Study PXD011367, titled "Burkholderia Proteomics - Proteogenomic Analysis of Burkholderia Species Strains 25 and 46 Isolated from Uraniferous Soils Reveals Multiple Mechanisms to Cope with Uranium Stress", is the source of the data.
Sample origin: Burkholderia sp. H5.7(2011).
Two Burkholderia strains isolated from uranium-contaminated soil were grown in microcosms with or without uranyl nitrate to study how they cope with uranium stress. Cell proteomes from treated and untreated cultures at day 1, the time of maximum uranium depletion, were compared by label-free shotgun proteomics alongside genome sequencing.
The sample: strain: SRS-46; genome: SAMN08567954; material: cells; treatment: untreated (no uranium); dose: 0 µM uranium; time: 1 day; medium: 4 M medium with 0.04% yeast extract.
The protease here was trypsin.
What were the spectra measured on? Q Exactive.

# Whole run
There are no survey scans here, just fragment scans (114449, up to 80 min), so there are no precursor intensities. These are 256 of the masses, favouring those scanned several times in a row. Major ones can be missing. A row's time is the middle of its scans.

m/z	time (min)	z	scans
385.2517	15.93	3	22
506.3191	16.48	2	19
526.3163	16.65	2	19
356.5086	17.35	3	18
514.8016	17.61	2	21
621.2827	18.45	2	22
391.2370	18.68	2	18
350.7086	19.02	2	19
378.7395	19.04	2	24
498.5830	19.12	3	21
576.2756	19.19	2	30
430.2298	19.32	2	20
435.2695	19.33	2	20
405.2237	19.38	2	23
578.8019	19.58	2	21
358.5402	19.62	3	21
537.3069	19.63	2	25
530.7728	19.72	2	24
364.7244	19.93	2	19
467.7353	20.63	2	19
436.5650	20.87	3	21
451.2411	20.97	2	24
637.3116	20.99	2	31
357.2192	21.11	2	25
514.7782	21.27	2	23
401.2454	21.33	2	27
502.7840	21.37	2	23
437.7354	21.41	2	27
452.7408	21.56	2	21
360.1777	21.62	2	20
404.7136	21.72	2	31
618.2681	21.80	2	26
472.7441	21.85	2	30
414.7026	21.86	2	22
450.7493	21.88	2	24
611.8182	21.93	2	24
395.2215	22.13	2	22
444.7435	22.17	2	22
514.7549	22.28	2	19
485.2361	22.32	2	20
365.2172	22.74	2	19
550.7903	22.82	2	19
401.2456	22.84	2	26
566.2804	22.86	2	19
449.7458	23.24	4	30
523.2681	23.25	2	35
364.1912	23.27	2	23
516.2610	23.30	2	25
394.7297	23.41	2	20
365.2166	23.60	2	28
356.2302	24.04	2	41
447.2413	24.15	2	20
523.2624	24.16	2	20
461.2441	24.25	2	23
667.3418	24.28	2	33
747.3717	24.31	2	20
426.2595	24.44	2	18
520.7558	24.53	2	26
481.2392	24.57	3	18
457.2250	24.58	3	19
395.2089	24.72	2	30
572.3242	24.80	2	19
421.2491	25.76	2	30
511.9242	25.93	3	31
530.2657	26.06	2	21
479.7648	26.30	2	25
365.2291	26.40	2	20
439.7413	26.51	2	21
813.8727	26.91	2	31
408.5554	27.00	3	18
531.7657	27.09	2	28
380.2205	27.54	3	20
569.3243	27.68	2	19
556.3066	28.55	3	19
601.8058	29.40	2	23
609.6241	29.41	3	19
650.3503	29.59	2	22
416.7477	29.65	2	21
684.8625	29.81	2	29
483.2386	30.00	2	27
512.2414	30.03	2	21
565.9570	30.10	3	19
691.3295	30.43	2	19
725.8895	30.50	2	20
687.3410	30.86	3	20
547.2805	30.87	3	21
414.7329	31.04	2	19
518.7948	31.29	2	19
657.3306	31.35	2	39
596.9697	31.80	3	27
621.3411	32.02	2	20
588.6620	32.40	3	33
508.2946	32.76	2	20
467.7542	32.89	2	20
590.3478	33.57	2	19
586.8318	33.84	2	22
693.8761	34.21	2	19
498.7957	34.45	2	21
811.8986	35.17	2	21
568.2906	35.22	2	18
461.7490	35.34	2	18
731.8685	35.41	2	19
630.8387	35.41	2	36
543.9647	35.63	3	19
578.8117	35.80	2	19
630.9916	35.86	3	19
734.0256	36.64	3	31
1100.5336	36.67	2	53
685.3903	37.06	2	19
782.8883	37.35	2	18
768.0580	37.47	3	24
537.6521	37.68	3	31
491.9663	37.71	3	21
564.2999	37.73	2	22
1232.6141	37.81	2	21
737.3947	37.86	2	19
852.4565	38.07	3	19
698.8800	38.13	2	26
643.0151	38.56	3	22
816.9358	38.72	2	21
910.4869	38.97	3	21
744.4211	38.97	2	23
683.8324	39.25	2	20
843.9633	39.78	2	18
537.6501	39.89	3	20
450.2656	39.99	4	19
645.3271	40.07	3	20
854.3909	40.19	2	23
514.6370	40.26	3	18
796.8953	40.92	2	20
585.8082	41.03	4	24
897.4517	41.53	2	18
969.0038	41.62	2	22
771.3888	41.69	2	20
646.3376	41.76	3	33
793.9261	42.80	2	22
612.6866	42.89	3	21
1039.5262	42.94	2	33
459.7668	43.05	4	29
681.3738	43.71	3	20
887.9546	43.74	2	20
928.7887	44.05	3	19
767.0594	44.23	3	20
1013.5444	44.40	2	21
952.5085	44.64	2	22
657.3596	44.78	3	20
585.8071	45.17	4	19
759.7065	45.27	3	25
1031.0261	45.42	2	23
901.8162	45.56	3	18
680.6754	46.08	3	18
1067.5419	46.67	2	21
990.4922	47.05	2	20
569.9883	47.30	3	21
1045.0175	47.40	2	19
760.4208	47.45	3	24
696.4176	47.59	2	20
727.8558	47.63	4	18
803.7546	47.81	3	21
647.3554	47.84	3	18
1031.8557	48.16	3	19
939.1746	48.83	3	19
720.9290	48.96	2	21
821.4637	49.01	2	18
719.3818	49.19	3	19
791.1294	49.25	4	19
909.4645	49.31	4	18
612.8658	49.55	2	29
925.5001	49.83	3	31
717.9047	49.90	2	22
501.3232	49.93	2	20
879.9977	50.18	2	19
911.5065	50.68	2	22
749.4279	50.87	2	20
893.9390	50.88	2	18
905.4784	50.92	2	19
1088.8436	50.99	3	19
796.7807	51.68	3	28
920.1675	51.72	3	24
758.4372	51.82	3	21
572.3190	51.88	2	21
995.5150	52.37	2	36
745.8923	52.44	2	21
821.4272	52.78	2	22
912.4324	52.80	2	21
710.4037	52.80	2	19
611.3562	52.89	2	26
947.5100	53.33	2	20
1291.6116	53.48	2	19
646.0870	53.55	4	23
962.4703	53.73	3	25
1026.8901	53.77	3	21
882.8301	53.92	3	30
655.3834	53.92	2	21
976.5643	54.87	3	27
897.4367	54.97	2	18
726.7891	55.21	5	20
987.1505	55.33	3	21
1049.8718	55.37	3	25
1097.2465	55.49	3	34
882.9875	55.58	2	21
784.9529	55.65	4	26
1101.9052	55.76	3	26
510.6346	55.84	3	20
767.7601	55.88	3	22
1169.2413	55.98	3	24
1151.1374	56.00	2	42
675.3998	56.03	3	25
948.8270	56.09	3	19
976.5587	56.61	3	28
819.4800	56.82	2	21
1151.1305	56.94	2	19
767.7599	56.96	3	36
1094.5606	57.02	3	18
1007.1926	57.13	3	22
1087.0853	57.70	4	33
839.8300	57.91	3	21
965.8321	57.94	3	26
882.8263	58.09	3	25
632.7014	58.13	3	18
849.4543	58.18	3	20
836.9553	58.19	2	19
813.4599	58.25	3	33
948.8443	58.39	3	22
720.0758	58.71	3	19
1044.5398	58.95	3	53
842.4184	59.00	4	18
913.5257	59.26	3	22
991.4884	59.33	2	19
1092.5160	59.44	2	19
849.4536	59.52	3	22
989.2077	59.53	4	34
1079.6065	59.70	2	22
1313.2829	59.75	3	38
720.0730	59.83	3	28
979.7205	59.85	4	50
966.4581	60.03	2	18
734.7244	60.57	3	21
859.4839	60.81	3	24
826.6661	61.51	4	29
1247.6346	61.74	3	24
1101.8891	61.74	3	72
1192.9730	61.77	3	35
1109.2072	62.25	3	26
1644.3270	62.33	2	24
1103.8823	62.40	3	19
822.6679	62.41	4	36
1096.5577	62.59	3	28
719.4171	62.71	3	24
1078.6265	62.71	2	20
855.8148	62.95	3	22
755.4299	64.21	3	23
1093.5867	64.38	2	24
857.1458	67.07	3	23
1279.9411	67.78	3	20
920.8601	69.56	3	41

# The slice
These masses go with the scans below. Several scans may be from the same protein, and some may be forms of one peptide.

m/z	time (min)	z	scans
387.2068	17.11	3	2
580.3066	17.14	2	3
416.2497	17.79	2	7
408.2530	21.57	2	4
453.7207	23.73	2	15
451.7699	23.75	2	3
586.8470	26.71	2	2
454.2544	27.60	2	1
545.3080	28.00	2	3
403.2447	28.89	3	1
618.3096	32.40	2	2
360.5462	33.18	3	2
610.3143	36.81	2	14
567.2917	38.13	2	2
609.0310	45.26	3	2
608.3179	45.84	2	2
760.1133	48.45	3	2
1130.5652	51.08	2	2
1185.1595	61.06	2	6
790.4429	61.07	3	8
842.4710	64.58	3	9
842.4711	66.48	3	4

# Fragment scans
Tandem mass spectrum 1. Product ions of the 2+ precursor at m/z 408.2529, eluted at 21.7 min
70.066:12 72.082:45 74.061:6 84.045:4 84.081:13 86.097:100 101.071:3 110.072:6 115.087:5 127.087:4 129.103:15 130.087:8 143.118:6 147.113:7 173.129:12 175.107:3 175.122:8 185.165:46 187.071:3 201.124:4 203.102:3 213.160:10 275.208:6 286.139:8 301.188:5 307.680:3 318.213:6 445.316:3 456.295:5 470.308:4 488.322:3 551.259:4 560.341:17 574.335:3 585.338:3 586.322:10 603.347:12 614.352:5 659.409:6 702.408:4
Peak assignments: 72.082 is imm. V, 84.081 is imm. K-NH3, 86.097 is imm. L/I, 129.103 is y1-H2O, 130.087 is y1-NH3, 147.113 is y1, 185.165 is a2, 213.160 is b2, 286.139 is internal DGL, 301.188 is y2-NH3, 318.213 is y2, 470.308 is y4-H2O, 488.322 is y4, 585.338 is y5-H2O, 586.322 is y5-NH3, 603.347 is y5, 702.408 is y6
Sequence: LVDGLK[Carbamyl]K
Probability: 90%

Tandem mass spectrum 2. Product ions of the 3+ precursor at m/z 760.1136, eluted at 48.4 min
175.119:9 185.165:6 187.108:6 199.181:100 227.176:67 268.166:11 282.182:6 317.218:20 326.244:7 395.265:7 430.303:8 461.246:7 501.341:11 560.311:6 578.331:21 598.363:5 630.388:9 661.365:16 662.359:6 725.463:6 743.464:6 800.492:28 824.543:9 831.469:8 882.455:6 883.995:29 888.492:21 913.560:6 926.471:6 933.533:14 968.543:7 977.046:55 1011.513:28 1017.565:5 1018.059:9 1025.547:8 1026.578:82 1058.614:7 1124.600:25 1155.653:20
Peak assignments: 187.108 is internal VS, 199.181 is a2, 227.176 is b2, 317.218 is y3, 326.244 is b3, 395.265 is b4-H2O, 430.303 is y4, 501.341 is y5, 630.388 is y6, 725.463 is b7, 743.464 is y7, 800.492 is y8, 824.543 is b8, 883.995 is y17++, 913.560 is y9, 933.533 is y18++, 968.543 is y19-NH3++, 977.046 is y19++, 1017.565 is y20-H2O++, 1018.059 is y20-NH3++, 1026.578 is y20++
Sequence: LIVSVGRVPNTDNLGLEAIGLK
Probability: 99%

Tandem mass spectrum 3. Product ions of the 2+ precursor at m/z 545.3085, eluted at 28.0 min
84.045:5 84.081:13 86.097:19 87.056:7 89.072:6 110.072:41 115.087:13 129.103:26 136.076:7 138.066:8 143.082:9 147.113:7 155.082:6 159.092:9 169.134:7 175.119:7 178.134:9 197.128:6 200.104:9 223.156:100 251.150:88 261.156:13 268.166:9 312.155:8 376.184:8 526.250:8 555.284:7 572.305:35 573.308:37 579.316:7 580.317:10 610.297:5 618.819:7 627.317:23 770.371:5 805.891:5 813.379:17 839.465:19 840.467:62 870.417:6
Peak assignments: 84.081 is imm. K-NH3, 86.097 is imm. L/I, 87.056 is imm. N, 110.072 is imm. H, 129.103 is y1-H2O, 147.113 is y1, 155.082 is internal PG, 169.134 is internal PV-CO, 197.128 is internal PV, 223.156 is a2, 251.150 is b2, 261.156 is y2, 268.166 is internal LPG, 312.155 is internal PVD, 376.184 is y3, 555.284 is y5-NH3, 572.305 is y5, 579.316 is internal PGIPVD, 839.465 is y8
Sequence: HLPGIPVDNK
Probability: 99%

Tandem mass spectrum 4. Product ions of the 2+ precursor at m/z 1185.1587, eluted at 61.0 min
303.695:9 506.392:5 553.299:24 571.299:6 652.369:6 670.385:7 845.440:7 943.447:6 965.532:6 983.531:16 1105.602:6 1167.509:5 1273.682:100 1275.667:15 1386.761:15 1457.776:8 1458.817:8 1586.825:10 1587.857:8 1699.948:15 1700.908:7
Peak assignments: 553.299 is b6-H2O, 571.299 is b6, 652.369 is b7-H2O, 670.385 is b7, 845.440 is y9, 965.532 is b10-H2O, 983.531 is b10, 1105.602 is y11, 1273.682 is y13, 1386.761 is y14, 1457.776 is y15, 1586.825 is y16, 1699.948 is y17
Sequence: LGAEVTVLEALPAFLGAADEALAK
Probability: 90%

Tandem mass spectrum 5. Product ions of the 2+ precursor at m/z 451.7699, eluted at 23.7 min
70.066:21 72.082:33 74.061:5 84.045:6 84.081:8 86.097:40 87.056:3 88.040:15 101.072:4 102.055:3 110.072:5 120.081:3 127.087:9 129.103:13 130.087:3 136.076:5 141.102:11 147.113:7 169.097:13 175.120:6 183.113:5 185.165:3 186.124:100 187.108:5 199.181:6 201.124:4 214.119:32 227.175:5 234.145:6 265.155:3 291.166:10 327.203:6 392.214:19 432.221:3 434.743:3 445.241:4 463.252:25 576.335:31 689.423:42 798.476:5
Peak assignments: 72.082 is imm. V, 74.061 is imm. T, 84.081 is imm. K-NH3, 86.097 is imm. L/I, 87.056 is a1, 129.103 is y1-H2O, 130.087 is y1-NH3, 147.113 is y1, 186.124 is a2, 199.181 is internal II-CO, 214.119 is b2, 227.175 is internal II, 234.145 is y2, 291.166 is y3, 327.203 is b3, 392.214 is y4, 445.241 is y5-H2O, 463.252 is y5, 576.335 is y6, 689.423 is y7
Sequence: NVIIATGSK
Probability: 99%

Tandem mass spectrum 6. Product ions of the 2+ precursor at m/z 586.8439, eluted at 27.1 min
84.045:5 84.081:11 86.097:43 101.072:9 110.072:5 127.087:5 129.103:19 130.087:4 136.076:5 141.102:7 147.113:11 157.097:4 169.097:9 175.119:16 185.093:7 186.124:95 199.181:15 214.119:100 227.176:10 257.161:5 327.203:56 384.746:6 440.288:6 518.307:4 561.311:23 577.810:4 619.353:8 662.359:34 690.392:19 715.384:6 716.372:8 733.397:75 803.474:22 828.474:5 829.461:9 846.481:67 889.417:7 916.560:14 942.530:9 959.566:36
Against scan 5, this peptide measures about 270.15 Da heavier. Recurring here: scan 5's b2 and b3. Shifted by that mass: that scan's y3 to 561.311 (y5 here), y4 to 662.359 (y6 here), y5 to 733.397 (y7 here), y6 to 846.481 (y8 here), y7 to 959.566 (y9 here).
Peak assignments: 86.097 is imm. L/I, 175.119 is y1, 186.124 is a2, 199.181 is internal II-CO, 214.119 is b2, 227.176 is internal II, 327.203 is b3, 440.288 is b4, 561.311 is y5, 662.359 is y6, 715.384 is y7-H2O, 716.372 is y7-NH3, 733.397 is y7, 828.474 is y8-H2O, 829.461 is y8-NH3, 846.481 is y8, 942.530 is y9-NH3, 959.566 is y9
Sequence: NVIIATGSK[Carbamyl]AR
Probability: 85%

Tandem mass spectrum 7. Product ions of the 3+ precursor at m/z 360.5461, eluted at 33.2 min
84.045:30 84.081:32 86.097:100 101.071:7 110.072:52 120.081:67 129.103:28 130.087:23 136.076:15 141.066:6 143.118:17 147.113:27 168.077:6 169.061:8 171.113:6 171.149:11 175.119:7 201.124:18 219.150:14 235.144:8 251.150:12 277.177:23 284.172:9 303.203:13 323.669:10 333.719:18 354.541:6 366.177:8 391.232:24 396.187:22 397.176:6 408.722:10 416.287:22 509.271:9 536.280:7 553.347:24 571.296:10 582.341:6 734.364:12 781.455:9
Peak assignments: 84.045 is imm. Q-NH3, 84.081 is imm. K-NH3, 86.097 is imm. L/I, 101.071 is a1, 110.072 is imm. H, 129.103 is y1-H2O, 130.087 is y1-NH3, 143.118 is internal GL-CO, 147.113 is y1, 168.077 is b2-H2O, 169.061 is b2-NH3, 171.113 is internal GL, 251.150 is internal IH, 277.177 is y5++, 303.203 is y3, 323.669 is b6-H2O++, 333.719 is y6++, 354.541 is p-H2O+++, 366.177 is internal DIH, 391.232 is y7++, 396.187 is b4-H2O, 397.176 is b4-NH3, 408.722 is b8-H2O++, 416.287 is y4, 509.271 is b5-H2O, 553.347 is y5, 781.455 is y7
Sequence: QGLDIHLGVK
Probability: 99%

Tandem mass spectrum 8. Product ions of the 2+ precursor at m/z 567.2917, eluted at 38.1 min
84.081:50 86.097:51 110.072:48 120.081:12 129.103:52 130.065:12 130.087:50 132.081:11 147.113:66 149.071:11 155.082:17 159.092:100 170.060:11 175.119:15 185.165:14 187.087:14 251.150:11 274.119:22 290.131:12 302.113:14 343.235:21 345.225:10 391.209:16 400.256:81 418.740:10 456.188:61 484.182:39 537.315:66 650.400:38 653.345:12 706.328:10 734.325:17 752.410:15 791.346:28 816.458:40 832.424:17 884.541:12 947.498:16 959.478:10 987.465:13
Peak assignments: 86.097 is imm. L/I, 159.092 is imm. W, 175.119 is y1, 290.131 is a2, 345.225 is y3, 816.458 is y7, 947.498 is y8
Sequence: WMTEQIGLR
Probability: 85%

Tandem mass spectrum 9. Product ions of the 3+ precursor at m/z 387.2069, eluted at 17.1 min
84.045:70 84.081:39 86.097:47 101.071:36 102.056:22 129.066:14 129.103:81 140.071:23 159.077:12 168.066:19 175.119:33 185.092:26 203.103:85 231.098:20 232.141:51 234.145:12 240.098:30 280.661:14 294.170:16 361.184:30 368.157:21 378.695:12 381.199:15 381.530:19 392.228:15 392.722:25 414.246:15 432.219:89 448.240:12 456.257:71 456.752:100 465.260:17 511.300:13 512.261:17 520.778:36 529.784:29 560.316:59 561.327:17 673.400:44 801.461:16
Peak assignments: 84.045 is imm. E-H2O, 84.081 is imm. K-NH3, 86.097 is imm. L/I, 101.071 is imm. Q, 102.056 is imm. E, 175.119 is y1, 203.103 is a2, 231.098 is b2, 232.141 is y2, 280.661 is y5++, 361.184 is y3, 381.530 is p-NH3+++, 392.228 is y7-H2O++, 392.722 is y7-NH3++, 432.219 is y4, 456.257 is y8-H2O++, 456.752 is y8-NH3++, 465.260 is y8++, 520.778 is y9-H2O++, 529.784 is y9++, 560.316 is y5, 673.400 is y6, 801.461 is y7
Sequence: TEQQLKAEGR
Probability: 99%

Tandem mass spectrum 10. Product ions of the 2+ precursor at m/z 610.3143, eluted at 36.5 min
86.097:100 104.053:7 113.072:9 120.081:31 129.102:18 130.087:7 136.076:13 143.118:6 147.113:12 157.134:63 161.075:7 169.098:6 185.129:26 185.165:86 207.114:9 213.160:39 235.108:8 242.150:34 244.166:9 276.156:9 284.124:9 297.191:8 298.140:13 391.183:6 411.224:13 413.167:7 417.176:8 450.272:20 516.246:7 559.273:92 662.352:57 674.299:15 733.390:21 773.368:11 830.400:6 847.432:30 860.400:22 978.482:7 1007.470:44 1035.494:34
Peak assignments: 86.097 is imm. L/I, 104.053 is imm. M, 120.081 is imm. F, 129.102 is y1-H2O, 130.087 is y1-NH3, 147.113 is y1, 157.134 is a2, 169.098 is internal AP, 185.129 is b2, 242.150 is b3, 284.124 is internal APD, 417.176 is internal PDGF, 450.272 is y4, 516.246 is internal PDGFV, 662.352 is y6, 733.390 is y7, 830.400 is y8-NH3, 847.432 is y8, 978.482 is y9, 1035.494 is y10
Sequence: ALGMNAPDGFVK
Probability: 99%
Likely co-fragmented peptide: IVFSVDPADEK (2+, m/z 610.32): 213.160 is b2, 276.156 is y2, 391.183 is y3, 559.273 is y5, 674.299 is y6, 773.368 is y7, 860.400 is y8, 1007.470 is y9

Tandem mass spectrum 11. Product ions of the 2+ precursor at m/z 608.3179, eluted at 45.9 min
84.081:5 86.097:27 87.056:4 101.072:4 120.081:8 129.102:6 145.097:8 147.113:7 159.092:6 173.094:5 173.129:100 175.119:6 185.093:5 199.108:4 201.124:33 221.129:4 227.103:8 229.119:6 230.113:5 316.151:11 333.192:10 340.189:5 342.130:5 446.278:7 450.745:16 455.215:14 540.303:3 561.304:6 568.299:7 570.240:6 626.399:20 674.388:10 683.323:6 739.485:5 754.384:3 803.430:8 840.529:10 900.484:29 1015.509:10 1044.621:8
Peak assignments: 84.081 is imm. K-NH3, 86.097 is imm. L/I, 129.102 is y1-H2O, 147.113 is y1, 159.092 is imm. W, 173.129 is a2, 199.108 is internal PE-CO, 201.124 is b2, 227.103 is internal PE, 229.119 is internal LD, 316.151 is b3, 333.192 is y2, 340.189 is internal PEL, 342.130 is internal DPE, 446.278 is y3, 450.745 is y7++, 455.215 is internal LDPE, 561.304 is y4, 568.299 is internal PELDL, 674.388 is y5, 803.430 is y6, 900.484 is y7, 1015.509 is y8
Sequence: SLDPELDLWK
Probability: 99%

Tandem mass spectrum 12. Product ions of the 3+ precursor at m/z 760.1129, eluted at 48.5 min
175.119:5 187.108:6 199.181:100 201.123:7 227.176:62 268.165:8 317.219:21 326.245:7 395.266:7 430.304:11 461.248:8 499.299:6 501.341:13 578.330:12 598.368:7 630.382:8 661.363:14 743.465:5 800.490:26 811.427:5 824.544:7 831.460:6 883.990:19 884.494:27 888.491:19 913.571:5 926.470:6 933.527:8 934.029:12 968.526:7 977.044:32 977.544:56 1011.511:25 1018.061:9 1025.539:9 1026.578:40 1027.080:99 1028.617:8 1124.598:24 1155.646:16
Same precursor as scan 2 and at about the same time. The peaks in common include scan 2's y6, y7, y8, y9, y17++, y18++, y19++ and y20++.
Peak assignments: 187.108 is internal VS, 199.181 is a2, 227.176 is b2, 317.219 is y3, 326.245 is b3, 395.266 is b4-H2O, 430.304 is y4, 501.341 is y5, 630.382 is y6, 743.465 is y7, 800.490 is y8, 824.544 is b8, 883.990 is y17++, 884.494 is y17++ M+1, 913.571 is y9, 933.527 is y18++, 934.029 is y18++ M+1, 968.526 is y19-NH3++, 977.044 is y19++, 977.544 is y19++ M+1, 1018.061 is y20-NH3++, 1026.578 is y20++
Sequence: LIVSVGRVPNTDNLGLEAIGLK
Probability: 99%

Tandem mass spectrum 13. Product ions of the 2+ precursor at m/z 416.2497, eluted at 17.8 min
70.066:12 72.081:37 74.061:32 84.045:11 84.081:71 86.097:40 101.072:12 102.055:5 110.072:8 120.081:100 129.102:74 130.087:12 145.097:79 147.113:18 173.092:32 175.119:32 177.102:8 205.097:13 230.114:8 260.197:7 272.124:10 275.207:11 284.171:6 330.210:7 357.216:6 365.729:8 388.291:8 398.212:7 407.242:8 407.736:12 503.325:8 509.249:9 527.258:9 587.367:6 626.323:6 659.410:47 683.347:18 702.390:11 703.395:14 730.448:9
Peak assignments: 72.081 is imm. V, 74.061 is a1, 84.081 is imm. K-NH3, 86.097 is imm. L/I, 129.102 is y1-H2O, 130.087 is y1-NH3, 145.097 is a2, 147.113 is y1, 173.092 is b2, 230.114 is b3, 272.124 is internal GVD, 275.207 is y2, 330.210 is y6++, 357.216 is y7-NH3++, 365.729 is y7++, 388.291 is y3, 407.242 is p-H2O++, 407.736 is p-NH3++, 503.325 is y4, 659.410 is y6, 730.448 is y7
Sequence: TAGVDIKK
Probability: 99%

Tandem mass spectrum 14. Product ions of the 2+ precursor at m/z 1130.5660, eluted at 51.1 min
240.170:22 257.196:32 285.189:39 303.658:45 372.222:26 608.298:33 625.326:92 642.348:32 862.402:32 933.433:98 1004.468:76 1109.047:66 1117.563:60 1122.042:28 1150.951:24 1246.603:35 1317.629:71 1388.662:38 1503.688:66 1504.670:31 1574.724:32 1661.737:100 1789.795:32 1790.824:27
Peak assignments: none made
Sequence: none found

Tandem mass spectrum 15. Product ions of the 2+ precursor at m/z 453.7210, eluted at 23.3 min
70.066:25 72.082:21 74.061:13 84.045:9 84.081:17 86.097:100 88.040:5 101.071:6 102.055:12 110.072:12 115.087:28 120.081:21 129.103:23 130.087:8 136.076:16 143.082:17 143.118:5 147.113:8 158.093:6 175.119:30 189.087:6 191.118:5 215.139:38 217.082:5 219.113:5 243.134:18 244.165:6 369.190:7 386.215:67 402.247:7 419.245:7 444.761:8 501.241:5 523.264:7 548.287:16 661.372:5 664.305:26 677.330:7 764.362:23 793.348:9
Peak assignments: 84.045 is imm. E-H2O, 86.097 is imm. L/I, 102.055 is imm. E, 115.087 is a2, 143.082 is b2, 158.093 is y1-NH3, 175.119 is y1, 419.245 is y3, 548.287 is y4, 677.330 is y5, 764.362 is y6
Sequence: AASEELMR
Probability: 90%
Likely co-fragmented peptide: LEYDPNR (2+, m/z 453.72): 243.134 is b2, 386.215 is y3, 501.241 is y4, 664.305 is y5, 793.348 is y6

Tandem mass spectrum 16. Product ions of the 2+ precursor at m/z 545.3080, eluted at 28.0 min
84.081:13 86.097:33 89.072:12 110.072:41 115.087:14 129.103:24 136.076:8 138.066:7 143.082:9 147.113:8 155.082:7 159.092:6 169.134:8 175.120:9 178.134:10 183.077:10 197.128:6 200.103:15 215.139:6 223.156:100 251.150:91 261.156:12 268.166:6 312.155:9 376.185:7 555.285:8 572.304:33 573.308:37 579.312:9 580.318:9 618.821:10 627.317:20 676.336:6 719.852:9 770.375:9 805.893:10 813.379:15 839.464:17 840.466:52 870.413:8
Same precursor as scan 3 and at about the same time. Recurring here: scan 3's b2, y1, y2, y3, y5 and y8.
Peak assignments: 84.081 is imm. K-NH3, 86.097 is imm. L/I, 110.072 is imm. H, 129.103 is y1-H2O, 147.113 is y1, 155.082 is internal PG, 169.134 is internal PV-CO, 197.128 is internal PV, 223.156 is a2, 251.150 is b2, 261.156 is y2, 268.166 is internal LPG, 312.155 is internal PVD, 376.185 is y3, 572.304 is y5, 579.312 is internal PGIPVD, 839.464 is y8
Sequence: HLPGIPVDNK
Probability: 99%

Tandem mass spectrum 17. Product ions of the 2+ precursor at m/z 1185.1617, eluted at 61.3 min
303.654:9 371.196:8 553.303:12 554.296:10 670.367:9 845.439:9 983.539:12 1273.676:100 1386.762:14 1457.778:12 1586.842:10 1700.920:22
Same precursor as scan 4 and at about the same time. The peaks in common include that scan's b10, y9, y13, y14, y15 and y16.
Peak assignments: 371.196 is b4, 553.303 is b6-H2O, 670.367 is b7, 845.439 is y9, 983.539 is b10, 1273.676 is y13, 1386.762 is y14, 1457.778 is y15, 1586.842 is y16
Sequence: LGAEVTVLEALPAFLGAADEALAK
Probability: 90%

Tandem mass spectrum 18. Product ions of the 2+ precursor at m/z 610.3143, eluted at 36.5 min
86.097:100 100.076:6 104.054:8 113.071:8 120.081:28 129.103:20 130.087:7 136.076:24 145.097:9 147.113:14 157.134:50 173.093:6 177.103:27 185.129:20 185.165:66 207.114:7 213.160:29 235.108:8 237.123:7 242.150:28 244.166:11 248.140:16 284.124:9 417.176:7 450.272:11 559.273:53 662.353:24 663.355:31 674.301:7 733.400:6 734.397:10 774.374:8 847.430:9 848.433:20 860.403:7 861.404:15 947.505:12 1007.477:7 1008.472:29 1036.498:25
The same precursor as scan 10 and at about the same time. Recurring here: that scan's b2, b3, y1, y4, y6 and y8.
Peak assignments: 86.097 is imm. L/I, 104.054 is imm. M, 120.081 is imm. F, 129.103 is y1-H2O, 130.087 is y1-NH3, 147.113 is y1, 157.134 is a2, 185.129 is b2, 242.150 is b3, 284.124 is internal APD, 417.176 is internal PDGF, 450.272 is y4, 662.353 is y6, 847.430 is y8
Sequence: ALGMNAPDGFVK
Probability: 99%
Likely co-fragmented peptide: IVFSVDPADEK (2+, m/z 610.32): 213.160 is b2, 559.273 is y5, 674.301 is y6, 860.403 is y8, 1007.477 is y9

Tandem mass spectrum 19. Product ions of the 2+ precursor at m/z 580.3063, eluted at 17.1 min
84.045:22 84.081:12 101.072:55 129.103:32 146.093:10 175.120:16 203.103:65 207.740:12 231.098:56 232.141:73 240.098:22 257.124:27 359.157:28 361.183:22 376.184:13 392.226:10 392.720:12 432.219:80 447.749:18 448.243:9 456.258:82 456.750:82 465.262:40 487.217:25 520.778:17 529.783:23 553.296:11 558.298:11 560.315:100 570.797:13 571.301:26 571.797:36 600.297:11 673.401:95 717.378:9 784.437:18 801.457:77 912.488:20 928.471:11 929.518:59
The same neutral mass as scan 9, at another charge and at about the same time. The peaks in common include scan 9's y2, y3, y4, y5, y6, y7, y8++ and y9++.
Peak assignments: 84.045 is imm. E-H2O, 84.081 is imm. K-NH3, 101.072 is imm. Q, 175.120 is y1, 203.103 is a2, 231.098 is b2, 232.141 is y2, 257.124 is internal QQ, 359.157 is b3, 361.183 is y3, 392.226 is y7-H2O++, 392.720 is y7-NH3++, 432.219 is y4, 456.258 is y8-H2O++, 456.750 is y8-NH3++, 465.262 is y8++, 487.217 is b4, 520.778 is y9-H2O++, 529.783 is y9++, 560.315 is y5, 571.301 is p-H2O++, 571.797 is p-NH3++, 600.297 is b5, 673.401 is y6, 784.437 is y7-NH3, 801.457 is y7, 912.488 is y8-NH3, 928.471 is b8, 929.518 is y8
Sequence: TEQQLKAEGR
Probability: 99%

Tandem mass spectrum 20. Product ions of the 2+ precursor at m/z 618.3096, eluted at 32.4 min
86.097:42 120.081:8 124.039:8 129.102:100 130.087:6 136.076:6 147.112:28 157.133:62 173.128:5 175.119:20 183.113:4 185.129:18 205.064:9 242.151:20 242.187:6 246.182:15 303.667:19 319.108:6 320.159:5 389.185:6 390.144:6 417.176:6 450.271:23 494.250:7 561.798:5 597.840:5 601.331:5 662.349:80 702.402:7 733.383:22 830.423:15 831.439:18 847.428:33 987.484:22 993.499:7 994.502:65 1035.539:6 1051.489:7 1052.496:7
Relative to scan 10, this peptide measures about 15.99 Da heavier. Shared peaks include scan 10's b2, b3, y1, y4, y6, y7 and y8. Shifted by that mass: scan 10's y10 to 1051.489.
Peak assignments: 86.097 is imm. L/I, 120.081 is imm. F, 129.102 is y1-H2O, 130.087 is y1-NH3, 147.112 is y1, 157.133 is a2, 185.129 is b2, 205.064 is internal GM[Oxidation], 242.151 is b3, 246.182 is y2, 319.108 is internal GM[Oxidation]N, 389.185 is b4, 390.144 is internal GM[Oxidation]NA, 417.176 is internal PDGF, 450.271 is y4, 662.349 is y6, 733.383 is y7, 847.428 is y8, 987.484 is y10-CH4SO, 1051.489 is y10, 1052.496 is y10 M+1
Sequence: ALGM[Oxidation]NAPDGFVK
Probability: 99%

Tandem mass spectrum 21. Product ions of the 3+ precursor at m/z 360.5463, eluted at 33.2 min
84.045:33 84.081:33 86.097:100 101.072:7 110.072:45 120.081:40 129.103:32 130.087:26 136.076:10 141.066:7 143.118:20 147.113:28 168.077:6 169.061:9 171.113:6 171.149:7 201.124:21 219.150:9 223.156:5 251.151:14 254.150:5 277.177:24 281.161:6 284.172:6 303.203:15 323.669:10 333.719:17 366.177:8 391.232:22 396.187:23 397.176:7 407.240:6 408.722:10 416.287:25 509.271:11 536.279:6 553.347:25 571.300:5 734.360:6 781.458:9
The same precursor as scan 7 and at about the same time. The peaks in common include that scan's y1, y3, y4, y5, y5++, y6++, y7 and y7++.
Peak assignments: 84.045 is imm. Q-NH3, 84.081 is imm. K-NH3, 86.097 is imm. L/I, 101.072 is a1, 110.072 is imm. H, 129.103 is y1-H2O, 130.087 is y1-NH3, 143.118 is internal GL-CO, 147.113 is y1, 168.077 is b2-H2O, 169.061 is b2-NH3, 171.113 is internal GL, 223.156 is internal IH-CO, 251.151 is internal IH, 277.177 is y5++, 281.161 is b3-H2O, 303.203 is y3, 323.669 is b6-H2O++, 333.719 is y6++, 366.177 is internal DIH, 391.232 is y7++, 396.187 is b4-H2O, 397.176 is b4-NH3, 407.240 is internal HLGV, 408.722 is b8-H2O++, 416.287 is y4, 509.271 is b5-H2O, 553.347 is y5, 781.458 is y7
Sequence: QGLDIHLGVK
Probability: 99%

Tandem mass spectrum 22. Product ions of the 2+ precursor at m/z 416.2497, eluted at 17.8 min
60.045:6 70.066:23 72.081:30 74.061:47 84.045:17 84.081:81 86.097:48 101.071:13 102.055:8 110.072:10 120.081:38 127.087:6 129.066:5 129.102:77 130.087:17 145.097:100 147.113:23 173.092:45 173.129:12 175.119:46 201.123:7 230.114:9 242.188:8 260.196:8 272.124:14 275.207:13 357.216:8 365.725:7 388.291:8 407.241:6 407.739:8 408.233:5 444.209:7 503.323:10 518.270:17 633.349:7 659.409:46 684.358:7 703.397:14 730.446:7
Same precursor as scan 13 and at about the same time. Shared peaks include that scan's b3, y1, y2, y3, y4, y6, y7 and y7++.
Peak assignments: 72.081 is imm. V, 74.061 is a1, 84.081 is imm. K-NH3, 86.097 is imm. L/I, 101.071 is internal AG-CO, 129.066 is internal AG, 129.102 is y1-H2O, 130.087 is y1-NH3, 145.097 is a2, 147.113 is y1, 173.092 is b2, 230.114 is b3, 242.188 is internal IK, 272.124 is internal GVD, 275.207 is y2, 357.216 is y7-NH3++, 365.725 is y7++, 388.291 is y3, 407.241 is p-H2O++, 407.739 is p-NH3++, 444.209 is b5, 503.323 is y4, 659.409 is y6, 730.446 is y7
Sequence: TAGVDIKK
Probability: 99%

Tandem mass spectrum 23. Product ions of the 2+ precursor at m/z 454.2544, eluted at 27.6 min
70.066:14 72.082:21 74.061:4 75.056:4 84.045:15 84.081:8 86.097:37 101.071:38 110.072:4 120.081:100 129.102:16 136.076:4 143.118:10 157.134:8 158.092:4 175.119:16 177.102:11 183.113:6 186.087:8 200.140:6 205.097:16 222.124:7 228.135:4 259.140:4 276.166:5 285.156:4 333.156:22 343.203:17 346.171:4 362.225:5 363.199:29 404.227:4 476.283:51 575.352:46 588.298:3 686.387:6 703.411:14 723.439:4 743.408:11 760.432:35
Peak assignments: 72.082 is imm. V, 74.061 is imm. T, 84.045 is imm. Q-NH3, 86.097 is imm. L/I, 101.071 is imm. Q, 120.081 is imm. F, 158.092 is y1-NH3, 175.119 is y1, 177.102 is a2, 186.087 is internal GQ, 200.140 is internal QV-CO, 205.097 is b2, 228.135 is internal QV, 259.140 is y2-NH3, 276.166 is y2, 285.156 is internal GQV, 333.156 is b3, 343.203 is y6-H2O++, 346.171 is y3-NH3, 363.199 is y3, 476.283 is y4, 575.352 is y5, 686.387 is y6-NH3, 703.411 is y6, 743.408 is y7-NH3, 760.432 is y7
Sequence: FGQVLSTR
Probability: 99%

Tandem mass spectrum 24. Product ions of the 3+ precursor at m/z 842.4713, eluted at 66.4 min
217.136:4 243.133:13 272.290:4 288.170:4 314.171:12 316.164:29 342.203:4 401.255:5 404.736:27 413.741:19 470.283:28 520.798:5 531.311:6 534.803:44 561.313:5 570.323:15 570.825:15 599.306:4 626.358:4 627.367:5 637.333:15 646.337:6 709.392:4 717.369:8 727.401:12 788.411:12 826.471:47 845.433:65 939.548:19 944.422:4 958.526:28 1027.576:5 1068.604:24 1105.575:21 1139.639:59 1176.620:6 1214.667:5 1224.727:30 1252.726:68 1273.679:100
Against scan 17, the neutral mass is about 156.08 Da heavier. The peaks in common include scan 17's y9 and y13. Shifted by that mass: scan 17's b10 to 1139.639 (b11 here).
Peak assignments: 243.133 is internal LE, 314.171 is internal LEA, 316.164 is internal PAF, 342.203 is internal VLE, 404.736 is b8-H2O++, 413.741 is b8++, 470.283 is b9++, 531.311 is y5, 534.803 is b10++, 561.313 is b11-H2O++, 570.323 is b11++, 570.825 is b11++ M+1, 626.358 is b6, 637.333 is y13++, 646.337 is y6, 709.392 is b7-H2O, 717.369 is y7, 727.401 is b7, 788.411 is y8, 826.471 is b8, 845.433 is y9, 939.548 is b9, 958.526 is y10, 1068.604 is b10, 1105.575 is y11, 1139.639 is b11, 1176.620 is y12, 1224.727 is a12, 1252.726 is b12, 1273.679 is y13
Sequence: RLGAEVTVLEALPAFLGAADEALAK
Probability: 99%

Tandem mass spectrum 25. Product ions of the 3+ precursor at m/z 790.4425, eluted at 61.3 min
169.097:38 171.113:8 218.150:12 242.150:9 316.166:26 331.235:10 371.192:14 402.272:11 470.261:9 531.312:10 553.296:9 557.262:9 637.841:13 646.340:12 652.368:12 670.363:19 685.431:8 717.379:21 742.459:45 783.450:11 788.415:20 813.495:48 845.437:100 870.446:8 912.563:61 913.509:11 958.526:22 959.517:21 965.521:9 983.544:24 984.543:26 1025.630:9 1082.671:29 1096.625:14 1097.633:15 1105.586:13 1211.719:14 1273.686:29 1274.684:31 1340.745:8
Same neutral mass as scan 4, in a different charge state and at about the same time. Recurring here: scan 4's b10, y9, y11 and y13.
Peak assignments: 169.097 is internal PA, 171.113 is b2, 218.150 is y2, 242.150 is b3, 316.166 is internal PAF, 331.235 is y3, 371.192 is b4, 402.272 is y4, 470.261 is b5, 531.312 is y5, 553.296 is y11++, 646.340 is y6, 652.368 is b7-H2O, 717.379 is y7, 788.415 is y8, 845.437 is y9, 958.526 is y10, 983.544 is b10, 984.543 is b10 M+1, 1096.625 is b11, 1097.633 is b11 M+1, 1105.586 is y11, 1273.686 is y13, 1274.684 is y13 M+1
Sequence: LGAEVTVLEALPAFLGAADEALAK
Probability: 99%

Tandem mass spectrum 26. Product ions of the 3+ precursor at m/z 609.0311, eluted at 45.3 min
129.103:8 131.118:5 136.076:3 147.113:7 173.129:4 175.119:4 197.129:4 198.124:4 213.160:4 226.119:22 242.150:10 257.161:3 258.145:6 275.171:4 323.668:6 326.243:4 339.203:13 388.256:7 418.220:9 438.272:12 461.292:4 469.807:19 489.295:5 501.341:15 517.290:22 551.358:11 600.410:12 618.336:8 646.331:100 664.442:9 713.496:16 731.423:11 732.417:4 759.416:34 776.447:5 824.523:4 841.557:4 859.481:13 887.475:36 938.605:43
Peak assignments: 129.103 is y1-H2O, 147.113 is y1, 198.124 is internal QP-CO, 213.160 is internal LV, 226.119 is internal QP, 242.150 is internal IQ, 257.161 is y2-H2O, 258.145 is y2-NH3, 275.171 is y2, 323.668 is b5++, 326.243 is internal LVL, 339.203 is internal IQP, 388.256 is y3, 418.220 is b3, 438.272 is internal PQLV, 461.292 is y8-NH3++, 469.807 is y8++, 489.295 is a4, 501.341 is y4, 517.290 is b4, 551.358 is internal PQLVL, 600.410 is y5, 618.336 is a5, 646.331 is b5, 664.442 is internal PQLVLL, 713.496 is y6, 731.423 is a6, 759.416 is b6, 824.523 is y7-NH3, 841.557 is y7, 859.481 is a7, 887.475 is b7, 938.605 is y8
Sequence: RFNVEIQPQLVLLQK
Probability: 99%

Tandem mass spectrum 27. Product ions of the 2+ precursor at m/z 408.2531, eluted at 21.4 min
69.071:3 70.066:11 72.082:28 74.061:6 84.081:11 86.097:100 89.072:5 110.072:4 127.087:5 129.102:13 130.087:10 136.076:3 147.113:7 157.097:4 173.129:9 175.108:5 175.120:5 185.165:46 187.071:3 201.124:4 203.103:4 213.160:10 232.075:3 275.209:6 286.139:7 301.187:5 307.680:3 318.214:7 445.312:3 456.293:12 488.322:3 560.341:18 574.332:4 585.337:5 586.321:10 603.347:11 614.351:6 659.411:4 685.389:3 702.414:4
The same precursor as scan 1 and at about the same time. The peaks in common include scan 1's b2, y1, y2, y4, y5 and y6.
Peak assignments: 72.082 is imm. V, 84.081 is imm. K-NH3, 86.097 is imm. L/I, 129.102 is y1-H2O, 130.087 is y1-NH3, 147.113 is y1, 185.165 is a2, 213.160 is b2, 286.139 is internal DGL, 301.187 is y2-NH3, 318.214 is y2, 488.322 is y4, 585.337 is y5-H2O, 586.321 is y5-NH3, 603.347 is y5, 685.389 is y6-NH3, 702.414 is y6
Sequence: LVDGLK[Carbamyl]K
Probability: 90%

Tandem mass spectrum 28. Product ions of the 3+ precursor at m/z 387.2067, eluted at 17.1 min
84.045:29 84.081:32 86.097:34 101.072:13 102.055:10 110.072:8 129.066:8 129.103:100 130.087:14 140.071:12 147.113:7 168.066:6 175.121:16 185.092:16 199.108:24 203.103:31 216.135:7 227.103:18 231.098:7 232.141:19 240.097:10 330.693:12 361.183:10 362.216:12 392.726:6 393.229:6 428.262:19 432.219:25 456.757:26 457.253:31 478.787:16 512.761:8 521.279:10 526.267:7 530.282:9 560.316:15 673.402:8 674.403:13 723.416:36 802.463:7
Same neutral mass as scan 19, in a different charge state and at about the same time. The peaks in common include scan 19's b2, y1, y2, y3, y4, y5 and y6.
Peak assignments: 84.045 is imm. E-H2O, 84.081 is imm. K-NH3, 86.097 is imm. L/I, 101.072 is imm. Q, 102.055 is imm. E, 175.121 is y1, 203.103 is a2, 231.098 is b2, 232.141 is y2, 361.183 is y3, 432.219 is y4, 560.316 is y5, 673.402 is y6
Sequence: TEQQLKAEGR
Probability: 99%

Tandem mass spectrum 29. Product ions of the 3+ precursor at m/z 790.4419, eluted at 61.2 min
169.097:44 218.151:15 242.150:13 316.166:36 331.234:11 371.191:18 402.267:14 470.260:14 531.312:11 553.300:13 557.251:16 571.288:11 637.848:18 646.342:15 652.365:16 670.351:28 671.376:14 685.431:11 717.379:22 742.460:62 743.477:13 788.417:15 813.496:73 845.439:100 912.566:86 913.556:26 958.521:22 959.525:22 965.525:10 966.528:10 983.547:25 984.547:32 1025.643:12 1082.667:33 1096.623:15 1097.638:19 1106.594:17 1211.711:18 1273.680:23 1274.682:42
The same neutral mass as scan 4, at another charge and at about the same time. Recurring here: that scan's b10, y9 and y13.
Peak assignments: 218.151 is y2, 242.150 is b3, 316.166 is internal PAF, 331.234 is y3, 371.191 is b4, 402.267 is y4, 470.260 is b5, 531.312 is y5, 553.300 is y11++, 646.342 is y6, 652.365 is b7-H2O, 717.379 is y7, 788.417 is y8, 845.439 is y9, 958.521 is y10, 959.525 is y10 M+1, 965.525 is b10-H2O, 966.528 is b10-H2O M+1, 983.547 is b10, 1096.623 is b11, 1273.680 is y13
Sequence: LGAEVTVLEALPAFLGAADEALAK
Probability: 99%

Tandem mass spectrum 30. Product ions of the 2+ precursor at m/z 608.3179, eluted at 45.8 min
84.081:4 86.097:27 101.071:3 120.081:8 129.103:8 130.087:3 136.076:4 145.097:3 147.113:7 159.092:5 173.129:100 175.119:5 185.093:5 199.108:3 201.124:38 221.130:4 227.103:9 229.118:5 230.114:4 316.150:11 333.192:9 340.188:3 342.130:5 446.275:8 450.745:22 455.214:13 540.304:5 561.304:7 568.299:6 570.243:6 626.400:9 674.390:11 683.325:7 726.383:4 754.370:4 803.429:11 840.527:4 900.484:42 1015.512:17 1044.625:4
Same precursor as scan 11 and at about the same time. Recurring here: scan 11's y2, y3, y4, y5, y6, y7, y7++ and y8.
Peak assignments: 84.081 is imm. K-NH3, 86.097 is imm. L/I, 129.103 is y1-H2O, 130.087 is y1-NH3, 147.113 is y1, 159.092 is imm. W, 173.129 is a2, 199.108 is internal PE-CO, 201.124 is b2, 227.103 is internal PE, 229.118 is internal LD, 316.150 is b3, 333.192 is y2, 340.188 is internal PEL, 342.130 is internal DPE, 446.275 is y3, 450.745 is y7++, 455.214 is internal LDPE, 561.304 is y4, 568.299 is internal PELDL, 674.390 is y5, 803.429 is y6, 900.484 is y7, 1015.512 is y8
Sequence: SLDPELDLWK
Probability: 99%

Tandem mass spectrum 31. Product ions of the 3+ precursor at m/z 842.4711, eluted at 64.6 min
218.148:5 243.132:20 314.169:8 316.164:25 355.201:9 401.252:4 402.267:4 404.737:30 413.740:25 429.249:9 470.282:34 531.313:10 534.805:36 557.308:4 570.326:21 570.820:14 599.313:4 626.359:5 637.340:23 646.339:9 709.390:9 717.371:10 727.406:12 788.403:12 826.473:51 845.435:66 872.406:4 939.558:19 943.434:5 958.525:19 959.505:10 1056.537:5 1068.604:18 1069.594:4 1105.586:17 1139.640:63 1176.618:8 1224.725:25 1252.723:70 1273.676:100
The same precursor as scan 24, but 2 min earlier. Recurring here: that scan's y7, y8, y9, y10, y11, y12, y13 and y13++.
Peak assignments: 218.148 is y2, 243.132 is internal LE, 314.169 is internal LEA, 316.164 is internal PAF, 355.201 is b7-H2O++, 402.267 is y4, 404.737 is b8-H2O++, 413.740 is b8++, 429.249 is internal LPAF, 470.282 is b9++, 531.313 is y5, 534.805 is b10++, 557.308 is internal PAFLGA, 570.326 is b11++, 626.359 is b6, 637.340 is y13++, 646.339 is y6, 709.390 is b7-H2O, 717.371 is y7, 727.406 is b7, 788.403 is y8, 826.473 is b8, 845.435 is y9, 939.558 is b9, 958.525 is y10, 1068.604 is b10, 1105.586 is y11, 1139.640 is b11, 1176.618 is y12, 1224.725 is a12, 1252.723 is b12, 1273.676 is y13
Sequence: RLGAEVTVLEALPAFLGAADEALAK
Probability: 99%

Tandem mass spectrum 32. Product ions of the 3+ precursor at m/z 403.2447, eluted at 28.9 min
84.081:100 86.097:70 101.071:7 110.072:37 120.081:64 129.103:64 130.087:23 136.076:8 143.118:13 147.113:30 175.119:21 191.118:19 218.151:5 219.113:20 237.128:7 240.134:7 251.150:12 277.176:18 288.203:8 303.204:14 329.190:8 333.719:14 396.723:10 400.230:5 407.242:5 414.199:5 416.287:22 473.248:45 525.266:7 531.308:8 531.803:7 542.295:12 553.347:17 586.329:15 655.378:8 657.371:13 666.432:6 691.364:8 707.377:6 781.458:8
Relative to scan 21, the neutral mass is about 128.10 Da heavier. Recurring here: scan 21's y1, y3, y4, y5, y5++, y6++ and y7.
Peak assignments: 84.081 is imm. K-NH3, 86.097 is imm. L/I, 101.071 is imm. Q, 110.072 is imm. H, 120.081 is b2-H2O++, 129.103 is y1-H2O, 130.087 is y1-NH3, 147.113 is y1, 240.134 is b2-NH3, 251.150 is internal IH, 277.176 is y5++, 303.204 is y3, 333.719 is y6++, 396.723 is b7++, 407.242 is internal HLGV, 414.199 is internal QGLD, 416.287 is y4, 525.266 is b5-NH3, 531.308 is b10++, 531.803 is y10-NH3++, 542.295 is b5, 553.347 is y5, 655.378 is b6, 666.432 is y6, 781.458 is y7
Sequence: KQGLDIHLGVK
Probability: 99%

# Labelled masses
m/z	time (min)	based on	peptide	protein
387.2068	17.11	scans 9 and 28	TEQQLKAEGR	Dihydrolipoyl dehydrogenase (A0A104ITE6)
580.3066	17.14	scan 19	TEQQLKAEGR	Dihydrolipoyl dehydrogenase (A0A104ITE6)
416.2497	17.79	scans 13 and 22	TAGVDIKK	ubiB
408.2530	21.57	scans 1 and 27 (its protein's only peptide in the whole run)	LVDGLK[Carbamyl]K	KfrA N-terminal DNA-binding domain-containing protein (A0AAX2RBG5) (rests on one peptide)
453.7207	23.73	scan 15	AASEELMR	a variant or close relative of ubiB
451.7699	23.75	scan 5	NVIIATGSK	Dihydrolipoyl dehydrogenase (A0A104ITE6)
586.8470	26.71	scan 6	NVIIATGSK[Carbamyl]AR	Dihydrolipoyl dehydrogenase (A0A104ITE6)
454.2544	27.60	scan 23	FGQVLSTR	ubiB
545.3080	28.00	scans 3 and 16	HLPGIPVDNK	Dihydrolipoyl dehydrogenase (A0A104ITE6)
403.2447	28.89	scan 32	KQGLDIHLGVK	Dihydrolipoyl dehydrogenase (A0A104ITE6)
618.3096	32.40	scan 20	ALGM[Oxidation]NAPDGFVK	Dihydrolipoyl dehydrogenase (A0A104ITE6)
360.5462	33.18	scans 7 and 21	QGLDIHLGVK	Dihydrolipoyl dehydrogenase (A0A104ITE6)
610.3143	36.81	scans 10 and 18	ALGMNAPDGFVK	Dihydrolipoyl dehydrogenase (A0A104ITE6)
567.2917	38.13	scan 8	WMTEQIGLR	ubiB
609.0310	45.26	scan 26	RFNVEIQPQLVLLQK	ubiB
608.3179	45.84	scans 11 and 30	SLDPELDLWK	ubiB
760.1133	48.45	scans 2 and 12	LIVSVGRVPNTDNLGLEAIGLK	Dihydrolipoyl dehydrogenase (A0A104ITE6)
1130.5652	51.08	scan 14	unassigned	-
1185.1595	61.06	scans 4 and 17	LGAEVTVLEALPAFLGAADEALAK	Dihydrolipoyl dehydrogenase (A0A104ITE6)
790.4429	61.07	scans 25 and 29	LGAEVTVLEALPAFLGAADEALAK	Dihydrolipoyl dehydrogenase (A0A104ITE6)
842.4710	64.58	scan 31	RLGAEVTVLEALPAFLGAADEALAK	Dihydrolipoyl dehydrogenase (A0A104ITE6)
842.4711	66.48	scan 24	RLGAEVTVLEALPAFLGAADEALAK	Dihydrolipoyl dehydrogenase (A0A104ITE6)

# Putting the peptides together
- Scans 2, 3, 4, 5, 6, 7, 9, 10, 12, 16, 17, 18, 19, 20, 21, 24, 25, 28, 29, 31 and 32: 10 peptides of Dihydrolipoyl dehydrogenase (WJ35_04590, A0A104ITE6, Burkholderia ubonensis). These scans cover residues 149-169, 205-229, 237-247, 277-298, 373-382 and 397-408 of its 476 residues.
- Scans 8, 11, 13, 15, 22, 23, 26 and 30: 6 peptides of Probable protein kinase UbiB (ubiB, A0AAU8UFB9, Burkholderia ubonensis) or of its close relatives.